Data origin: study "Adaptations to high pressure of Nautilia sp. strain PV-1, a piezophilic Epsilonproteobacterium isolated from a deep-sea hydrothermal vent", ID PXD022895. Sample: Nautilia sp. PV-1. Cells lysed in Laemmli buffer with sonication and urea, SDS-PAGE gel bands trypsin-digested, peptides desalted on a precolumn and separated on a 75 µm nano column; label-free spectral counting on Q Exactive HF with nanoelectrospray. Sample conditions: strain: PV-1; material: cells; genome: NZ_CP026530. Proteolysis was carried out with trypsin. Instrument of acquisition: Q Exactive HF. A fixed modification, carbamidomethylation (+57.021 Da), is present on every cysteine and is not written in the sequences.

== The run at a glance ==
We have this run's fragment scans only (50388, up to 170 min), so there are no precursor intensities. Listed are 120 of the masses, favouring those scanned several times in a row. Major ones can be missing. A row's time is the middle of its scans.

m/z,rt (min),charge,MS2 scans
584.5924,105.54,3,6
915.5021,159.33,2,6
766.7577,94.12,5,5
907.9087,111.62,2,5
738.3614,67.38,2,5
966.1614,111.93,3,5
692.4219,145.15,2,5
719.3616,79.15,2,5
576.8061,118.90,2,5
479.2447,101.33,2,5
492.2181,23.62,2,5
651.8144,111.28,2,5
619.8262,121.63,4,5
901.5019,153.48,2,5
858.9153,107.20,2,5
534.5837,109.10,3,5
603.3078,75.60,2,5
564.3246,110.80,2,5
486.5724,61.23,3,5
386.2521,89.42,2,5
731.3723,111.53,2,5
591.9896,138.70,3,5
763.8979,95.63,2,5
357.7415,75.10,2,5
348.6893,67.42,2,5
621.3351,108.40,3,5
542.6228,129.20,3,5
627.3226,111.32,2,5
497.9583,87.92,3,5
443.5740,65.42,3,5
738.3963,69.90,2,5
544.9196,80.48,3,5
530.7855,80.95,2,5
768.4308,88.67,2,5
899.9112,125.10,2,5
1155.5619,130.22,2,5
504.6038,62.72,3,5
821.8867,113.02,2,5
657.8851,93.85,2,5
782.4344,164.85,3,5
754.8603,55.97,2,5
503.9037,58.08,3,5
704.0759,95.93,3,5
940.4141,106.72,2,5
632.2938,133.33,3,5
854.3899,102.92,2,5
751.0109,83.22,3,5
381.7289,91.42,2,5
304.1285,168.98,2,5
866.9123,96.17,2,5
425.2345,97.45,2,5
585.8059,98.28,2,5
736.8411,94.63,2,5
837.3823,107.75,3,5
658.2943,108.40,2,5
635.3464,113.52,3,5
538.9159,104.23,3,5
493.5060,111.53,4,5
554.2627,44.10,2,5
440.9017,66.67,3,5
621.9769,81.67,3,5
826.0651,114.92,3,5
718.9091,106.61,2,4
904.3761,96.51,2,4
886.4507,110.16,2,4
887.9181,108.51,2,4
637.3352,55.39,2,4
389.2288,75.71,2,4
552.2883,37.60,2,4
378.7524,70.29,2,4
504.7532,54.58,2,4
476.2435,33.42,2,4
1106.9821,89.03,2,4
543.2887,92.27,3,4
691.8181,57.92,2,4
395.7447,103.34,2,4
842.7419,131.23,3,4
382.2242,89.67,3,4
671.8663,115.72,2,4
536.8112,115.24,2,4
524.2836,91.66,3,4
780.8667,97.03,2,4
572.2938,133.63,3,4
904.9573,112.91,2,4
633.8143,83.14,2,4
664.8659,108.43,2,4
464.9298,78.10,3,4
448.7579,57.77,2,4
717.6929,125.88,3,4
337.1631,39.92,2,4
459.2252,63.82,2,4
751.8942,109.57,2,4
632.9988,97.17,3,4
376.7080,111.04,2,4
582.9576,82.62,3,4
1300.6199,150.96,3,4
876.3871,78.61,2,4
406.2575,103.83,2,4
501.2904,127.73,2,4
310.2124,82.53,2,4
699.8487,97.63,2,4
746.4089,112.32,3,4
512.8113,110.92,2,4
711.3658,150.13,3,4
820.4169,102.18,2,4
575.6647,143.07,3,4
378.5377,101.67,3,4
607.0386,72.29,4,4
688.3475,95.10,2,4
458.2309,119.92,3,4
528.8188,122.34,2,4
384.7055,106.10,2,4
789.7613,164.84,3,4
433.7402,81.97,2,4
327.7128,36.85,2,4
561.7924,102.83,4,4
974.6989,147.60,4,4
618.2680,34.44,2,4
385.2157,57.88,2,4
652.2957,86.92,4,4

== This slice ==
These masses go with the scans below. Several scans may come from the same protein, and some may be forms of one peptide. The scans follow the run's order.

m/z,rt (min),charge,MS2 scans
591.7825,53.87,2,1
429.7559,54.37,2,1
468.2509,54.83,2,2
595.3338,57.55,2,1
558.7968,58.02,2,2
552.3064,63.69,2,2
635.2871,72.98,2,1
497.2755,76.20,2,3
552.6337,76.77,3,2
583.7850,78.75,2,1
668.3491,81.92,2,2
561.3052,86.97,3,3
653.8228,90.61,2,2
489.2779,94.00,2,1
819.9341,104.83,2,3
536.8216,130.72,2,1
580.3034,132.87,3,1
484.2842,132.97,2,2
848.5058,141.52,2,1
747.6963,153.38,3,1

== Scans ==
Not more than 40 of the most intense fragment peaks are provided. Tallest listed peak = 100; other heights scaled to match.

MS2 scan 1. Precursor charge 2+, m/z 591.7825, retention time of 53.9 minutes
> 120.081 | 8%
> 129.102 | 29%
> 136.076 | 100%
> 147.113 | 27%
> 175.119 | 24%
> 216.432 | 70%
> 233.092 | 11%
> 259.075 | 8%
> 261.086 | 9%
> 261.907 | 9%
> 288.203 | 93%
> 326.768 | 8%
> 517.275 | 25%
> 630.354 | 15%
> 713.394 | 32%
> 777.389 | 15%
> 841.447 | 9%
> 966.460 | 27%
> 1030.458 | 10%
Peak annotations: 136.076 (immonium Y) | 175.119 (y1) | 261.086 (b2-NH3) | 288.203 (y2) | 517.275 (y4) | 630.354 (y5) | 713.394 (y6-CH4SO) | 777.389 (y6) | 841.447 (y7-CH4SO)
Sequence: YNQM[+15.9949]LNDLR (almost certain, 99%)
From: DUF945 domain-containing protein (NAMH_0334, B9L7Z9, Nautilia profundicola)

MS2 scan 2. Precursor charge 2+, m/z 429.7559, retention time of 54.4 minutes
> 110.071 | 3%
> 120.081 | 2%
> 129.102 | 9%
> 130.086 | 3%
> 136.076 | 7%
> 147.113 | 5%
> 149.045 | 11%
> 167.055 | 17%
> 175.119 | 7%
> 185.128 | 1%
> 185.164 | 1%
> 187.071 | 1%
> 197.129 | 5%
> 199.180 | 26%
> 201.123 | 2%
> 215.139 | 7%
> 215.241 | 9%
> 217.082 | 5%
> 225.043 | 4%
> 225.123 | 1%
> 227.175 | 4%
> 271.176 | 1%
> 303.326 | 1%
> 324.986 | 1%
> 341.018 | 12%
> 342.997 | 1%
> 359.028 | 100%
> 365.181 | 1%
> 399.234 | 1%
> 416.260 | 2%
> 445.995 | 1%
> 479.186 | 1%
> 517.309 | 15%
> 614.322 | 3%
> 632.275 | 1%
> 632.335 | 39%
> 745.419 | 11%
Peak annotations: 175.119 (y1) | 199.180 (a2) | 227.175 (b2) | 271.176 (y2-NH3) | 399.234 (y4-NH3) | 416.260 (y4) | 517.309 (y5) | 614.322 (y6-H2O) | 632.335 (y6) | 745.419 (y7)
Sequence: IIDTAGIR (almost certain, 98%)
From: tRNA modification GTPase MnmE (mnmE, B9L9D9, Nautilia profundicola)

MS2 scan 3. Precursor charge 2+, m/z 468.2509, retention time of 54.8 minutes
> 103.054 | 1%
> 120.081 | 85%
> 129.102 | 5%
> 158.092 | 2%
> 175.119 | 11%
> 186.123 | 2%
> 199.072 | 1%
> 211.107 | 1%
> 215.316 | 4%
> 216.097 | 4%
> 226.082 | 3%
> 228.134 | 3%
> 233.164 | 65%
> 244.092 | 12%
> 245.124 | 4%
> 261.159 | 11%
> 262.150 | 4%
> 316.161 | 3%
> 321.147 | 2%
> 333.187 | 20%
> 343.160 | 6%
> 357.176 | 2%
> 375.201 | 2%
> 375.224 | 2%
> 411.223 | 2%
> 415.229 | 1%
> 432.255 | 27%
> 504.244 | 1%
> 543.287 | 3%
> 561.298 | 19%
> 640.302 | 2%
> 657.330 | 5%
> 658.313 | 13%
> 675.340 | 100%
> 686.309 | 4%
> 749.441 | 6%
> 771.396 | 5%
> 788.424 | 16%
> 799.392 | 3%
Peak annotations: 120.081 (immonium F) | 158.092 (y1-NH3) | 175.119 (y1) | 216.097 (internal NE-CO) | 226.082 (internal NE-H2O) | 228.134 (internal LN) | 233.164 (a2) | 244.092 (internal NE) | 245.124 (y2-NH3) | 261.159 (b2) | 262.150 (y2) | 316.161 (y3-NH3) | 333.187 (y3) | 343.160 (internal NEV) | 357.176 (internal LNE) | 375.201 (b3) | 415.229 (y4-NH3) | 432.255 (y4) | 504.244 (b4) | 543.287 (y5-H2O) | 561.298 (y5) | 658.313 (y6-NH3) | 675.340 (y6) | 771.396 (y7-NH3) | 788.424 (y7)
Sequence: FLNEVASR (almost certain, 99%)
From: Protein translocase subunit SecY (secY, B9L6L4, Nautilia profundicola)

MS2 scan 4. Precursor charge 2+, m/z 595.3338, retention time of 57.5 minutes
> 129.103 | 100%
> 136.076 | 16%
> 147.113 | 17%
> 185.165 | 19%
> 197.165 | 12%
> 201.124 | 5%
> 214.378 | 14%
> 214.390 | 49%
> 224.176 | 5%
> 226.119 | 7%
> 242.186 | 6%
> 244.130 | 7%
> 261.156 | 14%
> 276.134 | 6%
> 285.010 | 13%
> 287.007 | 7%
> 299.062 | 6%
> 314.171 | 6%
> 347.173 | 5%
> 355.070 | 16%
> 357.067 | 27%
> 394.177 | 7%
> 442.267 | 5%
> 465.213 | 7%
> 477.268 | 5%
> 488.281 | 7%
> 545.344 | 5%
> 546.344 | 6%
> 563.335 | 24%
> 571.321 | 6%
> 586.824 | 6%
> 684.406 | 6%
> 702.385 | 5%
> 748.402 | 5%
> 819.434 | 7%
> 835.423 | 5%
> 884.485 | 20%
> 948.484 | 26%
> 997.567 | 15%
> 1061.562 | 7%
Peak annotations: 129.103 (y1-H2O) | 147.113 (y1) | 224.176 (b2-H2O) | 242.186 (b2) | 442.267 (b4) | 586.824 (precursor-NH3++) | 748.402 (y6) | 819.434 (y7) | 948.484 (y8) | 1061.562 (y9)
Sequence: KIQ[+0.9840]AQLTMQK (almost certain, 99%)
From: Protein translocase subunit SecY (secY, B9L6L4, Nautilia profundicola)

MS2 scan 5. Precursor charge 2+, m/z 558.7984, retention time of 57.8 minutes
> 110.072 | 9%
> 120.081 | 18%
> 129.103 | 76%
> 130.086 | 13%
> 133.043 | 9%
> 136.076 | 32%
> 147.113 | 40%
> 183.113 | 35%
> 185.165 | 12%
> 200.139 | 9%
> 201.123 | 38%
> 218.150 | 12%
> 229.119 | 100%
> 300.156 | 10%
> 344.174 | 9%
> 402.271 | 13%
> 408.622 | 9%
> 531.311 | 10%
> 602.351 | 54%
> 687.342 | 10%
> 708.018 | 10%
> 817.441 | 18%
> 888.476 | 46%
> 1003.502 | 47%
Peak annotations: 129.103 (y1-H2O) | 130.086 (y1-NH3) | 147.113 (y1) | 200.139 (y2-H2O) | 201.123 (a2) | 218.150 (y2) | 229.119 (b2) | 300.156 (b3) | 402.271 (y4) | 531.311 (y5) | 602.351 (y6) | 817.441 (y8) | 888.476 (y9) | 1003.502 (y10)
Sequence: IDASQAEAIAK (almost certain, 99%)
From: tRNA modification GTPase MnmE (mnmE, B9L9D9, Nautilia profundicola)

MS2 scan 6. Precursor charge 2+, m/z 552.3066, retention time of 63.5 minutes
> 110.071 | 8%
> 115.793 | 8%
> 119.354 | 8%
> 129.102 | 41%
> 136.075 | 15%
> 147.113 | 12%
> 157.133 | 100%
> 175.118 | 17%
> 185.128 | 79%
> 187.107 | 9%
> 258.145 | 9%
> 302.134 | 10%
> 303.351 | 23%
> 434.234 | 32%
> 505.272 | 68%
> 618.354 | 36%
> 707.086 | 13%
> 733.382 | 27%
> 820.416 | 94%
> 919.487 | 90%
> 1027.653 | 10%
Peak annotations: 157.133 (a2) | 175.118 (y1) | 185.128 (b2) | 187.107 (internal VS) | 302.134 (internal VSD) | 434.234 (y4) | 505.272 (y5) | 618.354 (y6) | 733.382 (y7) | 820.416 (y8) | 919.487 (y9)
Sequence: AIVSDIAGTTR (almost certain, 99%)
From: tRNA modification GTPase MnmE (mnmE, B9L9D9, Nautilia profundicola)

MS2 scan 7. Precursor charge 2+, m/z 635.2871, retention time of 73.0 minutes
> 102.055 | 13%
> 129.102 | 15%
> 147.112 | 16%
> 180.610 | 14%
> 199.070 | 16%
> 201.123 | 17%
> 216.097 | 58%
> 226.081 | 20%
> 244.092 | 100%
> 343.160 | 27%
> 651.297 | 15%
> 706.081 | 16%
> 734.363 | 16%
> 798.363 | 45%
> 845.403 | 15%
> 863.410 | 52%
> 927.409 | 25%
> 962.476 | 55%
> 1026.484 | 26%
Peak annotations: 102.055 (immonium E) | 129.102 (y1-H2O) | 147.112 (y1) | 216.097 (a2) | 226.081 (b2-H2O) | 244.092 (b2) | 343.160 (b3) | 651.297 (y5) | 734.363 (y6-CH4SO) | 798.363 (y6) | 863.410 (y7-CH4SO) | 927.409 (y7) | 962.476 (y8-CH4SO) | 1026.484 (y8)
Sequence: NEVEFDEM[+15.9949]LK (almost certain, 99%)
From: Transmembrane protein (NAMH_0301, B9L7W6, Nautilia profundicola)

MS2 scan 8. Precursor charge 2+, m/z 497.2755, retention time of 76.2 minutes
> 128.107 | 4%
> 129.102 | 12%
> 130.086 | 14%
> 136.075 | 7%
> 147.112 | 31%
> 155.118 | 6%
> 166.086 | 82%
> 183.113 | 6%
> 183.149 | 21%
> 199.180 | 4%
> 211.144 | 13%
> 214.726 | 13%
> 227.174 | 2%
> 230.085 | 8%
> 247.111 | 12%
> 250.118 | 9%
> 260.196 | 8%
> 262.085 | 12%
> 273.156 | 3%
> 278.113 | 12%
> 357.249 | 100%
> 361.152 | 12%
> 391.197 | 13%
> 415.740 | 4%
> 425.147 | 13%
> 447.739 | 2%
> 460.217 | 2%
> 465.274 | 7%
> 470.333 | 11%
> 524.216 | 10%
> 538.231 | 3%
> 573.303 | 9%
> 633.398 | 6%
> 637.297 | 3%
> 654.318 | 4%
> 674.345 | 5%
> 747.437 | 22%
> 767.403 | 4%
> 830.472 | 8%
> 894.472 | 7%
Peak annotations: 129.102 (y1-H2O) | 130.086 (y1-NH3) | 136.075 (immonium Y) | 147.112 (y1) | 183.113 (b2-CH4SO) | 183.149 (internal IP-CO) | 211.144 (internal IP) | 247.111 (b2) | 250.118 (internal NY-CO) | 260.196 (y2) | 262.085 (internal M[+15.9949]N) | 278.113 (internal NY) | 357.249 (y3) | 361.152 (b3) | 391.197 (internal NYI) | 415.740 (y7-CH4SO++) | 425.147 (internal M[+15.9949]NY) | 447.739 (y7++) | 460.217 (b4-CH4SO) | 465.274 (precursor-CH4SO++) | 470.333 (y4) | 524.216 (b4) | 538.231 (internal M[+15.9949]NYI) | 573.303 (b5-CH4SO) | 633.398 (y5) | 637.297 (b5) | 747.437 (y6) | 830.472 (y7-CH4SO) | 894.472 (y7)
Sequence: VM[+15.9949]NYIPIK (almost certain, 99%)
From: Protein translocase subunit SecY (secY, B9L6L4, Nautilia profundicola)

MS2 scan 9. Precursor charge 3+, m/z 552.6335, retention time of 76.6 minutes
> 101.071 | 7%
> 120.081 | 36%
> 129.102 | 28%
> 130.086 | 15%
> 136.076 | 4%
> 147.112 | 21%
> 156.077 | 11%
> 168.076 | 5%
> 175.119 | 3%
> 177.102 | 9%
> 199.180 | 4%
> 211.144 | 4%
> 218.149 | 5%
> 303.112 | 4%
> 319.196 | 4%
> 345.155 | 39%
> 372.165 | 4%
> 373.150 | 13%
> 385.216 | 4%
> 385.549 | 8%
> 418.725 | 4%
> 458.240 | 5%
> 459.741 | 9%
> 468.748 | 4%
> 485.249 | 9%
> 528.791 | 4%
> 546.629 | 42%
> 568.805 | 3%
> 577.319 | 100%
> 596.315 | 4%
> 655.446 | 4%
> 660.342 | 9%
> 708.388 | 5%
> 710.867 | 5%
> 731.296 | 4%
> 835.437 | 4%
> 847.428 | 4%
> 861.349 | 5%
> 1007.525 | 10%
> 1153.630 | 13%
Peak annotations: 101.071 (a1) | 120.081 (immonium F) | 129.102 (y1-H2O) | 130.086 (y1-NH3) | 147.112 (y1) | 168.076 (b2-H2O) | 211.144 (internal IP) | 218.149 (y2) | 319.196 (y3) | 372.165 (b4-H2O) | 373.150 (b4-NH3) | 485.249 (b5-H2O) | 528.791 (y10++) | 546.629 (precursor-H2O+++) | 568.805 (y11-NH3++) | 577.319 (y11++) | 596.315 (b12-H2O++) | 660.342 (b13-H2O++) | 710.867 (b14-H2O++) | 1153.630 (y11)
Sequence: QGGFIPGIRPGEQTAK (highly likely, 90%)
From: Protein translocase subunit SecY (secY, B9L6L4, Nautilia profundicola)

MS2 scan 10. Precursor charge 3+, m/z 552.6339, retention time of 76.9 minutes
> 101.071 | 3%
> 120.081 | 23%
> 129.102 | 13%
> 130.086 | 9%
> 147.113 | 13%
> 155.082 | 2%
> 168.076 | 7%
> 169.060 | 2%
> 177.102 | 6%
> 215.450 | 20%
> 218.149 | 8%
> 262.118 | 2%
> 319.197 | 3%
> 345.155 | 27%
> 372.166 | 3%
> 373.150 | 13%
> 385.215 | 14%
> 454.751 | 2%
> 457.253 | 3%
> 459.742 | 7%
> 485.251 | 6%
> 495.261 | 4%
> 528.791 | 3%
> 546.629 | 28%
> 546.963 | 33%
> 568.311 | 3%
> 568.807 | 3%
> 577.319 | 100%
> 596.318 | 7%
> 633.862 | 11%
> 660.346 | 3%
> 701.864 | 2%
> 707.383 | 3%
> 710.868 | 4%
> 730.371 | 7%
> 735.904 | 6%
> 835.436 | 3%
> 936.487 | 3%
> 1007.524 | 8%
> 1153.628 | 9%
Same precursor as scan 9 and at about the same time. Shared peaks include scan 9's y1, y2, y3, y10++, y11 and y11++.
Peak annotations: 101.071 (a1) | 120.081 (immonium F) | 129.102 (y1-H2O) | 130.086 (y1-NH3) | 147.113 (y1) | 155.082 (internal PG) | 168.076 (b2-H2O) | 169.060 (b2-NH3) | 218.149 (y2) | 262.118 (internal GGF) | 319.197 (y3) | 372.166 (b4-H2O) | 373.150 (b4-NH3) | 485.251 (b5-H2O) | 528.791 (y10++) | 546.629 (precursor-H2O+++) | 546.963 (precursor-H2O+++ isotope) | 568.311 (y11-H2O++) | 568.807 (y11-NH3++) | 577.319 (y11++) | 596.318 (b12-H2O++) | 633.862 (y12++) | 660.346 (b13-H2O++) | 710.868 (b14-H2O++) | 730.371 (y7) | 735.904 (y14++) | 1153.628 (y11)
Sequence: QGGFIPGIRPGEQTAK (almost certain, 99%)
From: Protein translocase subunit SecY (secY, B9L6L4, Nautilia profundicola)

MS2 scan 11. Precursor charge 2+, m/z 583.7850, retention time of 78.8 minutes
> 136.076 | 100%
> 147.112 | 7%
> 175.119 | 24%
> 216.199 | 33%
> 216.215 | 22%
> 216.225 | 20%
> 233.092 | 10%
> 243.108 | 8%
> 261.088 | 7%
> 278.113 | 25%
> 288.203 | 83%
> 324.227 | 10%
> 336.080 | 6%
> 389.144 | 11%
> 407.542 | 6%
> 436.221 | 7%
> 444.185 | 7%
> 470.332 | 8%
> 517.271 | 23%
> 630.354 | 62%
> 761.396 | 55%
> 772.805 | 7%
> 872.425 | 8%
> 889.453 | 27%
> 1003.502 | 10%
Compared with scan 1, the neutral mass is about 16.00 Da lighter. The peaks in common include scan 1's y1, y2, y4 and y5. Shifted by that mass: that scan's y6 to 761.396.
Peak annotations: 136.076 (immonium Y) | 175.119 (y1) | 243.108 (internal NQ) | 261.088 (b2-NH3) | 278.113 (b2) | 288.203 (y2) | 389.144 (b3-NH3) | 436.221 (y7-H2O++) | 517.271 (y4) | 630.354 (y5) | 761.396 (y6) | 872.425 (y7-NH3) | 889.453 (y7) | 1003.502 (y8)
Sequence: YNQMLNDLR (almost certain, 99%)
From: DUF945 domain-containing protein (NAMH_0334, B9L7Z9, Nautilia profundicola)

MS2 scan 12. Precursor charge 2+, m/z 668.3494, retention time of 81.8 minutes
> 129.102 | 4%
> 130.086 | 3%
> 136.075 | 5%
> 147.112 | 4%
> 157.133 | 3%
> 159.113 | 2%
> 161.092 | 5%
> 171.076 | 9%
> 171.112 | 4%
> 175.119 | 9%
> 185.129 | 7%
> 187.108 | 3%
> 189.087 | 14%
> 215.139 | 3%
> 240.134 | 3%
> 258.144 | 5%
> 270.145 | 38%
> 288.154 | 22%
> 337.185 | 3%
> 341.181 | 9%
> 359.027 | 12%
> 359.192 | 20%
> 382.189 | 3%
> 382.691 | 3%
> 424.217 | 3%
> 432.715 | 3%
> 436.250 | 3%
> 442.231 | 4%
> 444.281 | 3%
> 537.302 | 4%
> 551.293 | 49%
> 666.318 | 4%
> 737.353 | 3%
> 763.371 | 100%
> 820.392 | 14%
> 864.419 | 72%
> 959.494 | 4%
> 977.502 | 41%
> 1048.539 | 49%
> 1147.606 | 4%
Peak annotations: 136.075 (immonium Y) | 157.133 (internal AL-CO) | 159.113 (internal SV-CO) | 161.092 (a2) | 171.076 (b2-H2O) | 171.112 (internal VA) | 175.119 (y1) | 185.129 (internal AL) | 187.108 (internal SV) | 189.087 (b2) | 215.139 (internal LT) | 240.134 (internal SVA-H2O) | 258.144 (internal SVA) | 270.145 (b3-H2O) | 288.154 (b3) | 341.181 (b4-H2O) | 359.192 (b4) | 382.189 (y7++) | 432.715 (y8++) | 551.293 (y5) | 666.318 (y6) | 763.371 (y7) | 864.419 (y8) | 959.494 (y9-H2O) | 977.502 (y9) | 1048.539 (y10) | 1147.606 (y11)
Sequence: TSVALTPDGYGVR (almost certain, 99%)
From: Transmembrane protein (NAMH_0301, B9L7W6, Nautilia profundicola)

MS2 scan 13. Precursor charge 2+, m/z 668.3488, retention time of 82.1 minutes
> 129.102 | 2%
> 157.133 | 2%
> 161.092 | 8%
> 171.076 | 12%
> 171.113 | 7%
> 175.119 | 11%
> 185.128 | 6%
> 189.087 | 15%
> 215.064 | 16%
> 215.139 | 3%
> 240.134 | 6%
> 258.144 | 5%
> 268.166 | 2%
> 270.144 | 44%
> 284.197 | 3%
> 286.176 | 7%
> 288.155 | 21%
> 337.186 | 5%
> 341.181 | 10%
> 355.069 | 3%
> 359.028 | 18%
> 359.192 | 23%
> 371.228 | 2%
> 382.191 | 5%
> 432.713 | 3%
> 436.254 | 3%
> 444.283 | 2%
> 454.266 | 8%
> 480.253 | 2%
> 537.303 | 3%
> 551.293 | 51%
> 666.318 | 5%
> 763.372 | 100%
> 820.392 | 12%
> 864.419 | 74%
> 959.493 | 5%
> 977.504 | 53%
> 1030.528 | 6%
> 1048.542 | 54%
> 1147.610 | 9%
The same precursor as scan 12 and at about the same time. The peaks in common include scan 12's y6, y7, y7++, y8, y8++, y9, y10 and y11.
Peak annotations: 157.133 (internal AL-CO) | 161.092 (a2) | 171.076 (b2-H2O) | 171.113 (internal VA) | 175.119 (y1) | 185.128 (internal AL) | 189.087 (b2) | 215.139 (internal LT) | 240.134 (internal SVA-H2O) | 258.144 (internal SVA) | 268.166 (internal ALT-H2O) | 270.144 (b3-H2O) | 284.197 (internal VAL) | 286.176 (internal ALT) | 288.155 (b3) | 341.181 (b4-H2O) | 359.192 (b4) | 371.228 (internal SVAL) | 382.191 (y7++) | 432.713 (y8++) | 454.266 (b5-H2O) | 480.253 (y9-H2O++) | 551.293 (y5) | 666.318 (y6) | 763.372 (y7) | 864.419 (y8) | 959.493 (y9-H2O) | 977.504 (y9) | 1030.528 (y10-H2O) | 1048.542 (y10) | 1147.610 (y11)
Sequence: TSVALTPDGYGVR (almost certain, 99%)
From: Transmembrane protein (NAMH_0301, B9L7W6, Nautilia profundicola)

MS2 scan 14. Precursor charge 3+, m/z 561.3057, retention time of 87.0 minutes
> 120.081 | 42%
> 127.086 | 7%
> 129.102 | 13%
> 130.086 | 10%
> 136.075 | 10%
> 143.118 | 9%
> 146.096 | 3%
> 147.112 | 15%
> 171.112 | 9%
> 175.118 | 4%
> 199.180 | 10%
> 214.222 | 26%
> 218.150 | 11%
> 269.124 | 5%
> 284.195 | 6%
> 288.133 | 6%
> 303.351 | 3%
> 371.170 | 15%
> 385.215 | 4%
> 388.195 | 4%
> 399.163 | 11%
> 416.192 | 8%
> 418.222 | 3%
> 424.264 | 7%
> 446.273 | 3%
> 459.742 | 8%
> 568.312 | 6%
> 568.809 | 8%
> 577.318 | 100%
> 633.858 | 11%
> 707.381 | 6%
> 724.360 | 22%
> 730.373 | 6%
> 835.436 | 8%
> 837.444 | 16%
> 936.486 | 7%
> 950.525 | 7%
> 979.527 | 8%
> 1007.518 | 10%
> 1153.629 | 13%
Peak annotations: 120.081 (immonium F) | 127.086 (a1) | 129.102 (y1-H2O) | 130.086 (y1-NH3) | 143.118 (internal GI-CO) | 147.112 (y1) | 171.112 (internal GI) | 218.150 (y2) | 269.124 (b3) | 388.195 (a4) | 399.163 (b4-NH3) | 416.192 (b4) | 424.264 (internal PGIR) | 568.312 (y11-H2O++) | 568.809 (y11-NH3++) | 577.318 (y11++) | 633.858 (y12++) | 730.373 (y7) | 1153.629 (y11)
Sequence: [+26.0157]-QGGFIPGIRPGEQTAK (about even, 40%)
From: Protein translocase subunit SecY (secY, B9L6L4, Nautilia profundicola), if the peptide is right

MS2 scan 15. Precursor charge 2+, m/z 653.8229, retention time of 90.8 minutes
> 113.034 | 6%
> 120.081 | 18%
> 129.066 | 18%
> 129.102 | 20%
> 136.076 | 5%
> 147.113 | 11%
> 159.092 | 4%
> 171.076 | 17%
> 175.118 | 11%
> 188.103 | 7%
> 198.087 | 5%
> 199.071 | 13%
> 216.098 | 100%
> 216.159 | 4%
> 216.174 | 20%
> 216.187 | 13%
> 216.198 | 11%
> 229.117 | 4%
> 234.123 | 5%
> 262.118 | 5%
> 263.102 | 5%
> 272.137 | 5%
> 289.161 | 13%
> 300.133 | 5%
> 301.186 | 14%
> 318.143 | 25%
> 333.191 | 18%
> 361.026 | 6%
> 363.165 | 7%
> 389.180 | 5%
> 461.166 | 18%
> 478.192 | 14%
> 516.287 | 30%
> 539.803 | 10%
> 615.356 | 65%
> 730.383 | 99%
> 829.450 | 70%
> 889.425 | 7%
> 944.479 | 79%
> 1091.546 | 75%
Peak annotations: 120.081 (immonium F) | 175.118 (y1) | 188.103 (a2) | 198.087 (b2-H2O) | 199.071 (b2-NH3) | 216.098 (b2) | 229.117 (internal DL) | 234.123 (internal NF-CO) | 262.118 (internal NF) | 263.102 (internal FN[+0.9840]) | 272.137 (y2-NH3) | 289.161 (y2) | 363.165 (b3) | 461.166 (b4-NH3) | 478.192 (b4) | 730.383 (y6) | 829.450 (y7) | 944.479 (y8) | 1091.546 (y9)
Sequence: TNFN[+0.9840]VNVDLNR (almost certain, 99%)
From: DUF945 domain-containing protein (NAMH_0334, B9L7Z9, Nautilia profundicola)

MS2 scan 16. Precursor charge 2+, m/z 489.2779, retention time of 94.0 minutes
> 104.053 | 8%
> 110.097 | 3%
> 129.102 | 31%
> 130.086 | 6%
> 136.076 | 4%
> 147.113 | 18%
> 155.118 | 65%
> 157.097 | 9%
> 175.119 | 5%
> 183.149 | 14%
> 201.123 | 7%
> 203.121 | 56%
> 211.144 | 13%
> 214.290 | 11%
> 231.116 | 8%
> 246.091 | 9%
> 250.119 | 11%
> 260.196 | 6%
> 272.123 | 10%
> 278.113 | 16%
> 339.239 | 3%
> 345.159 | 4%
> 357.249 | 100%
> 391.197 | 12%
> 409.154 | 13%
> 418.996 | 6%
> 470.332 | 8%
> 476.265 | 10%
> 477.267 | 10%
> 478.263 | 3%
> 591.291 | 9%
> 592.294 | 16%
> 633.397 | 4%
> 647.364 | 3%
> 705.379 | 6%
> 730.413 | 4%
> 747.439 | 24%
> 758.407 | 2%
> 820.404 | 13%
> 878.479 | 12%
Relative to scan 8, this peptide measures about 16.00 Da lighter. Shared peaks include that scan's y1, y2, y3, y4, y5 and y6. Shifted by that mass: scan 8's b2 to 231.116, b3 to 345.159, y7 to 878.479.
Peak annotations: 104.053 (immonium M) | 129.102 (y1-H2O) | 130.086 (y1-NH3) | 136.076 (immonium Y) | 147.113 (y1) | 183.149 (internal IP-CO) | 203.121 (a2) | 211.144 (internal IP) | 231.116 (b2) | 246.091 (internal MN) | 250.119 (internal NY-CO) | 260.196 (y2) | 278.113 (internal NY) | 339.239 (y3-H2O) | 345.159 (b3) | 357.249 (y3) | 391.197 (internal NYI) | 409.154 (internal MNY) | 470.332 (y4) | 633.397 (y5) | 730.413 (y6-NH3) | 747.439 (y6) | 878.479 (y7)
Sequence: VMNYIPIK (almost certain, 99%)
From: Protein translocase subunit SecY (secY, B9L6L4, Nautilia profundicola)

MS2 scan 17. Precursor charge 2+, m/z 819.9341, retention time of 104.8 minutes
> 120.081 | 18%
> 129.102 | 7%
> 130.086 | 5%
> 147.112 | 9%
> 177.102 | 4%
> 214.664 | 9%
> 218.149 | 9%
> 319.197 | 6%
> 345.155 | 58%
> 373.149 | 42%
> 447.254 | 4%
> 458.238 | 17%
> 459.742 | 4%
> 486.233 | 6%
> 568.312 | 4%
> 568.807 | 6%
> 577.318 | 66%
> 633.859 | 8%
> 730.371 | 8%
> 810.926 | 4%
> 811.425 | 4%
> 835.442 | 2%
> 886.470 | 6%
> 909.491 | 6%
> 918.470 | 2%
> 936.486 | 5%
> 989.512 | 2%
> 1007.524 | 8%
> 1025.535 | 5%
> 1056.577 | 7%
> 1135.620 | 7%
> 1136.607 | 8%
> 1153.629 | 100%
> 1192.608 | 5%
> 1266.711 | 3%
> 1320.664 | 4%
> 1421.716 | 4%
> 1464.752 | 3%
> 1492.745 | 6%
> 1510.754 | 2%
Compared with scan 9, this peptide measures about 17.03 Da lighter. The peaks in common include scan 9's y1, y2, y3, y11 and y11++.
Peak annotations: 120.081 (immonium F) | 129.102 (y1-H2O) | 130.086 (y1-NH3) | 147.112 (y1) | 218.149 (y2) | 319.197 (y3) | 345.155 (a4) | 373.149 (b4) | 447.254 (y4) | 458.238 (a5) | 486.233 (b5) | 568.312 (y11-H2O++) | 568.807 (y11-NH3++) | 577.318 (y11++) | 633.859 (y12++) | 730.371 (y7) | 810.926 (precursor-H2O++) | 811.425 (precursor-NH3++) | 886.470 (y8) | 909.491 (b9) | 989.512 (b10-NH3) | 1056.577 (y10) | 1135.620 (y11-H2O) | 1136.607 (y11-NH3) | 1153.629 (y11) | 1192.608 (b12) | 1266.711 (y12) | 1320.664 (b13) | 1421.716 (b14) | 1464.752 (a15) | 1492.745 (b15)
Sequence: [-17.0265]-QGGFIPGIRPGEQTAK (almost certain, 99%)
From: Protein translocase subunit SecY (secY, B9L6L4, Nautilia profundicola)

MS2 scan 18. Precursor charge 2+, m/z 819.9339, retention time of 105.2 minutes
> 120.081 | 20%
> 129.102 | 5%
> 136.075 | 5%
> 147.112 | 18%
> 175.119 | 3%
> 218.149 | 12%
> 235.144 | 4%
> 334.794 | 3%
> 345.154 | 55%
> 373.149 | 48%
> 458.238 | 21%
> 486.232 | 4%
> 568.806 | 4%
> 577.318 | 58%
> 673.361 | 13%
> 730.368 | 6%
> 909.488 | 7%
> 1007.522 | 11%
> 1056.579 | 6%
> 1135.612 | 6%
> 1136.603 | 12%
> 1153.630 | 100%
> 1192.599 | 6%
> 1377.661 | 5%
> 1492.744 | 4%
Same precursor as scan 17 and at about the same time. Shared peaks include scan 17's b12, b15, y1, y2, y7, y10, y11 and y11++.
Peak annotations: 120.081 (immonium F) | 129.102 (y1-H2O) | 147.112 (y1) | 218.149 (y2) | 345.154 (a4) | 373.149 (b4) | 458.238 (a5) | 486.232 (b5) | 568.806 (y11-NH3++) | 577.318 (y11++) | 730.368 (y7) | 909.488 (b9) | 1056.579 (y10) | 1135.612 (y11-H2O) | 1136.603 (y11-NH3) | 1153.630 (y11) | 1192.599 (b12) | 1492.744 (b15)
Sequence: [-17.0265]-QGGFIPGIRPGEQTAK (highly likely, 90%)
From: Protein translocase subunit SecY (secY, B9L6L4, Nautilia profundicola)

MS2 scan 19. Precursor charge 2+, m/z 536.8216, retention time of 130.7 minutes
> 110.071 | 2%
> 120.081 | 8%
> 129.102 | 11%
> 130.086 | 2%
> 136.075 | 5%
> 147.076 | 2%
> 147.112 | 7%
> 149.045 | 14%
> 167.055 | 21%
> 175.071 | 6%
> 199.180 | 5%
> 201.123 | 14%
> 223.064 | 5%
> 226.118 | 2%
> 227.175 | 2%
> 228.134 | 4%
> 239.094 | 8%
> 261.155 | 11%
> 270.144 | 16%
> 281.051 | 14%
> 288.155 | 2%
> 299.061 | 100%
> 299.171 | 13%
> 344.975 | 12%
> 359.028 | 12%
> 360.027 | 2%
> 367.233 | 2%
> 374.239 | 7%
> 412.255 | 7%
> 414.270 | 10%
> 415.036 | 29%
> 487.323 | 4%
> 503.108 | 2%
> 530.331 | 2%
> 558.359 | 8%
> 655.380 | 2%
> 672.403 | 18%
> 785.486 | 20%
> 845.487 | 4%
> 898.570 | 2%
Peak annotations: 129.102 (y1-H2O) | 130.086 (y1-NH3) | 147.076 (a2) | 147.112 (y1) | 175.071 (b2) | 261.155 (y2) | 270.144 (b3-H2O) | 288.155 (b3) | 299.171 (internal LNA) | 374.239 (y3) | 412.255 (internal ILNA) | 487.323 (y4) | 558.359 (y5) | 655.380 (y6-NH3) | 672.403 (y6) | 785.486 (y7) | 898.570 (y8)
Sequence: SSILNALLNK (almost certain, 99%)
From: tRNA modification GTPase MnmE (mnmE, B9L9D9, Nautilia profundicola)

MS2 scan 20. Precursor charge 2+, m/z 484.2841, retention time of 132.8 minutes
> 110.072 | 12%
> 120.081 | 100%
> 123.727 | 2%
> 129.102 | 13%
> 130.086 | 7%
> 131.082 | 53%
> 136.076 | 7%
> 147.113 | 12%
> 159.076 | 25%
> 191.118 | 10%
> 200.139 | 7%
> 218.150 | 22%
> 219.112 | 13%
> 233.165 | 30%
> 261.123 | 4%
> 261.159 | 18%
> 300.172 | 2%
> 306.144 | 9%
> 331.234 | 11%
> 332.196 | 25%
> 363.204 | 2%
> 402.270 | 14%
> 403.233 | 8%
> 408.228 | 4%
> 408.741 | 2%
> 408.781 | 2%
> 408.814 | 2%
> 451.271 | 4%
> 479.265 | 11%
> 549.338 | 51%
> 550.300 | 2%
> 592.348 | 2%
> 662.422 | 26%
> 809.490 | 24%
Peak annotations: 120.081 (immonium F) | 129.102 (y1-H2O) | 130.086 (y1-NH3) | 131.082 (a2) | 147.113 (y1) | 159.076 (b2) | 191.118 (internal AF-CO) | 200.139 (y2-H2O) | 218.150 (y2) | 219.112 (internal AF) | 233.165 (internal FL-CO) | 261.159 (internal FL) | 306.144 (b3) | 331.234 (y3) | 332.196 (internal AFL) | 402.270 (y4) | 403.233 (internal FALA) | 408.228 (internal FLF) | 479.265 (internal AFLF) | 549.338 (y5) | 662.422 (y6) | 809.490 (y7)
Sequence: SAFLFALAK (almost certain, 99%)
From: DUF945 domain-containing protein (NAMH_0334, B9L7Z9, Nautilia profundicola)

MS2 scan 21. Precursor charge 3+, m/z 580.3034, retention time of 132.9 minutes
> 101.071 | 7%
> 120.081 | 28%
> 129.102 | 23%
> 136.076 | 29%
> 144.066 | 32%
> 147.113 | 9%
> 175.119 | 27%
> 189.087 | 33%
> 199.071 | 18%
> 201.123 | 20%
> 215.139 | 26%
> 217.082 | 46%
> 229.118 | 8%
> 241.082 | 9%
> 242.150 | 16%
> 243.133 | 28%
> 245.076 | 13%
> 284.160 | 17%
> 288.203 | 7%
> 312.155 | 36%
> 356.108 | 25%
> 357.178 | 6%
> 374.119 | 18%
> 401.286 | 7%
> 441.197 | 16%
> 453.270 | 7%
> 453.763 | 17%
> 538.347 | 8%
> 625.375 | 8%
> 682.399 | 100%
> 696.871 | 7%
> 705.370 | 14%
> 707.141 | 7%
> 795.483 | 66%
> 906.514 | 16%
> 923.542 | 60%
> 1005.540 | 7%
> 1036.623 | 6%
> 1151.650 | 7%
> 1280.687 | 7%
Peak annotations: 101.071 (immonium Q) | 175.119 (y1) | 189.087 (a2) | 199.071 (b2-H2O) | 201.123 (internal DI-CO) | 215.139 (internal TI) | 217.082 (b2) | 229.118 (internal DI) | 242.150 (internal IQ) | 243.133 (internal IE) | 245.076 (internal ED) | 288.203 (y2) | 312.155 (b3-H2O) | 356.108 (internal EED-H2O) | 357.178 (internal DIQ) | 374.119 (internal EED) | 401.286 (y3) | 441.197 (b4-H2O) | 453.270 (y8-H2O++) | 453.763 (y8-NH3++) | 538.347 (y4) | 625.375 (y5) | 682.399 (y6) | 705.370 (y12++) | 795.483 (y7) | 906.514 (y8-NH3) | 923.542 (y8) | 1036.623 (y9) | 1151.650 (y10) | 1280.687 (y11)
Sequence: DTIEEDIQIGSHLIR (almost certain, 99%)
From: tRNA modification GTPase MnmE (mnmE, B9L9D9, Nautilia profundicola)

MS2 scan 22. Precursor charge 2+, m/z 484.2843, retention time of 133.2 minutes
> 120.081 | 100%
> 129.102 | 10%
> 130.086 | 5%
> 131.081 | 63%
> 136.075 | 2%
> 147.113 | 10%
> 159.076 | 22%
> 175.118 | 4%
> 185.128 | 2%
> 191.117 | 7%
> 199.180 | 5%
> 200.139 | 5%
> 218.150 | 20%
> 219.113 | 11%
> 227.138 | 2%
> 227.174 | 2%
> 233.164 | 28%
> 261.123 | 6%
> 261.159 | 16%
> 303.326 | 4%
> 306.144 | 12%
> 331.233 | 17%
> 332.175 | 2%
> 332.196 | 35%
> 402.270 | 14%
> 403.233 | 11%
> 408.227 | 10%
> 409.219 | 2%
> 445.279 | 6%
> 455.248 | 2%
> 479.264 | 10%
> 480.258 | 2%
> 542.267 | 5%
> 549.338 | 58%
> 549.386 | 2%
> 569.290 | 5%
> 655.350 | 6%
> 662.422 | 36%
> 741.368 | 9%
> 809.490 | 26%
The same precursor as scan 20 and at about the same time. The peaks in common include scan 20's b3, y1, y2, y3, y4, y5, y6 and y7.
Peak annotations: 120.081 (immonium F) | 129.102 (y1-H2O) | 130.086 (y1-NH3) | 131.081 (a2) | 147.113 (y1) | 159.076 (b2) | 185.128 (internal AL) | 191.117 (internal AF-CO) | 200.139 (y2-H2O) | 218.150 (y2) | 219.113 (internal AF) | 233.164 (internal FL-CO) | 261.159 (internal FL) | 306.144 (b3) | 331.233 (y3) | 332.196 (internal AFL) | 402.270 (y4) | 403.233 (internal FALA) | 408.227 (internal FLF) | 445.279 (internal LFAL) | 479.264 (internal AFLF) | 549.338 (y5) | 662.422 (y6) | 809.490 (y7)
Sequence: SAFLFALAK (almost certain, 99%)
From: DUF945 domain-containing protein (NAMH_0334, B9L7Z9, Nautilia profundicola)

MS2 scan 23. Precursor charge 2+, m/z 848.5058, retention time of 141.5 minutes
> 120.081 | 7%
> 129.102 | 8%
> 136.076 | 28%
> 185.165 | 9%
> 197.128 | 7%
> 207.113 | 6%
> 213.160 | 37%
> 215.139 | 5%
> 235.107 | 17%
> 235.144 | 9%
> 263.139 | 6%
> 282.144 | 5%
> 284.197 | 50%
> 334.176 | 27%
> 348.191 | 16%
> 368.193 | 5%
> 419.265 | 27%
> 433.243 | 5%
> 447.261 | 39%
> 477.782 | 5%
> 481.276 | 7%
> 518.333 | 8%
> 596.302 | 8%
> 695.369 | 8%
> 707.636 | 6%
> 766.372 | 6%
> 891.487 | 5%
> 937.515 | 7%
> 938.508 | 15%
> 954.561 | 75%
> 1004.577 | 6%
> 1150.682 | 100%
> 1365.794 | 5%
Peak annotations: 129.102 (y1-H2O) | 136.076 (immonium Y) | 185.165 (a2) | 197.128 (internal VP) | 207.113 (internal AY-CO) | 213.160 (b2) | 235.107 (internal AY) | 235.144 (internal YV-CO) | 263.139 (internal YV) | 284.197 (b3) | 334.176 (internal AYV) | 348.191 (internal LAY) | 368.193 (internal PGVN) | 419.265 (a4) | 447.261 (b4) | 477.782 (y9++) | 481.276 (internal PGVNI) | 596.302 (internal PGVNID) | 954.561 (y9) | 1150.682 (y11)
Sequence: VLAYVPVPGVNIDVIK (highly likely, 90%)
From: Protein translocase subunit SecY (secY, B9L6L4, Nautilia profundicola)

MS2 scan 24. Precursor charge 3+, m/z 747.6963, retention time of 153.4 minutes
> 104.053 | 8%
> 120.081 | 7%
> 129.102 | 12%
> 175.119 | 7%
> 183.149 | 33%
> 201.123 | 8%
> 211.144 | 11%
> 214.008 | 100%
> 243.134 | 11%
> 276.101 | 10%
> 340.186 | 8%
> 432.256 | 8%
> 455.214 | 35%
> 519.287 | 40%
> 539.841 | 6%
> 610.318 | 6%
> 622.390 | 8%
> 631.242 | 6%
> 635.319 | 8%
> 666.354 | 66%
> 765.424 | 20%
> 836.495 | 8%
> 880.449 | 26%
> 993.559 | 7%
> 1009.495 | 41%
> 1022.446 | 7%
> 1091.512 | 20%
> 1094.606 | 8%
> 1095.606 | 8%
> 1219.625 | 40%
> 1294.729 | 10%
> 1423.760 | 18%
Peak annotations: none made
Sequence: unidentified

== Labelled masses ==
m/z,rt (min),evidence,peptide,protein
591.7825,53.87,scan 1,YNQM[+15.9949]LNDLR,DUF945 domain-containing protein (B9L7Z9)
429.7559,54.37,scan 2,IIDTAGIR,mnmE
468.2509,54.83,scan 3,FLNEVASR,secY
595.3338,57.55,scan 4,KIQ[+0.9840]AQLTMQK,secY
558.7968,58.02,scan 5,IDASQAEAIAK,mnmE
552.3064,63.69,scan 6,AIVSDIAGTTR,mnmE
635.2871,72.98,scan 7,NEVEFDEM[+15.9949]LK,Transmembrane protein (B9L7W6)
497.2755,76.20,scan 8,VM[+15.9949]NYIPIK,secY
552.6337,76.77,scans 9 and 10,QGGFIPGIRPGEQTAK,secY
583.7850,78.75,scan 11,YNQMLNDLR,DUF945 domain-containing protein (B9L7Z9)
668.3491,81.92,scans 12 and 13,TSVALTPDGYGVR,Transmembrane protein (B9L7W6)
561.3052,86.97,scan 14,[+26.0157]-QGGFIPGIRPGEQTAK (only a guess),"secY, if the peptide is right"
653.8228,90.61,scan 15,TNFN[+0.9840]VNVDLNR,DUF945 domain-containing protein (B9L7Z9)
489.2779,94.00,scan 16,VMNYIPIK,secY
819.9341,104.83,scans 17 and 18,[-17.0265]-QGGFIPGIRPGEQTAK,secY
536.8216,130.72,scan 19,SSILNALLNK,mnmE
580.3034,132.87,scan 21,DTIEEDIQIGSHLIR,mnmE
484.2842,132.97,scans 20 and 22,SAFLFALAK,DUF945 domain-containing protein (B9L7Z9)
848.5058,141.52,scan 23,VLAYVPVPGVNIDVIK,secY
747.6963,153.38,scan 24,no label,-

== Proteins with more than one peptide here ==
- Scans 1, 11, 15, 20 and 22: 3 peptides of DUF945 domain-containing protein (NAMH_0334, B9L7Z9, Nautilia profundicola). These scans cover residues 31-39, 205-215 and 364-372 of its 397 residues.
- Scans 2, 5, 6, 19 and 21: 5 peptides of tRNA modification GTPase MnmE (mnmE, B9L9D9, Nautilia profundicola). These scans cover residues 117-127, 226-235 and 238-271 of its 442 residues.
- Scans 3, 4, 8, 9, 10, 16, 17, 18 and 23: 5 peptides of Protein translocase subunit SecY (secY, B9L6L4, Nautilia profundicola). These scans cover residues 20-35, 247-254, 331-354 and 401-410 of its 419 residues. Scan 14 may belong here too.
- Scans 7, 12 and 13: 2 peptides of Transmembrane protein (NAMH_0301, B9L7W6, Nautilia profundicola). These scans cover residues 96-108 and 219-228 of its 253 residues.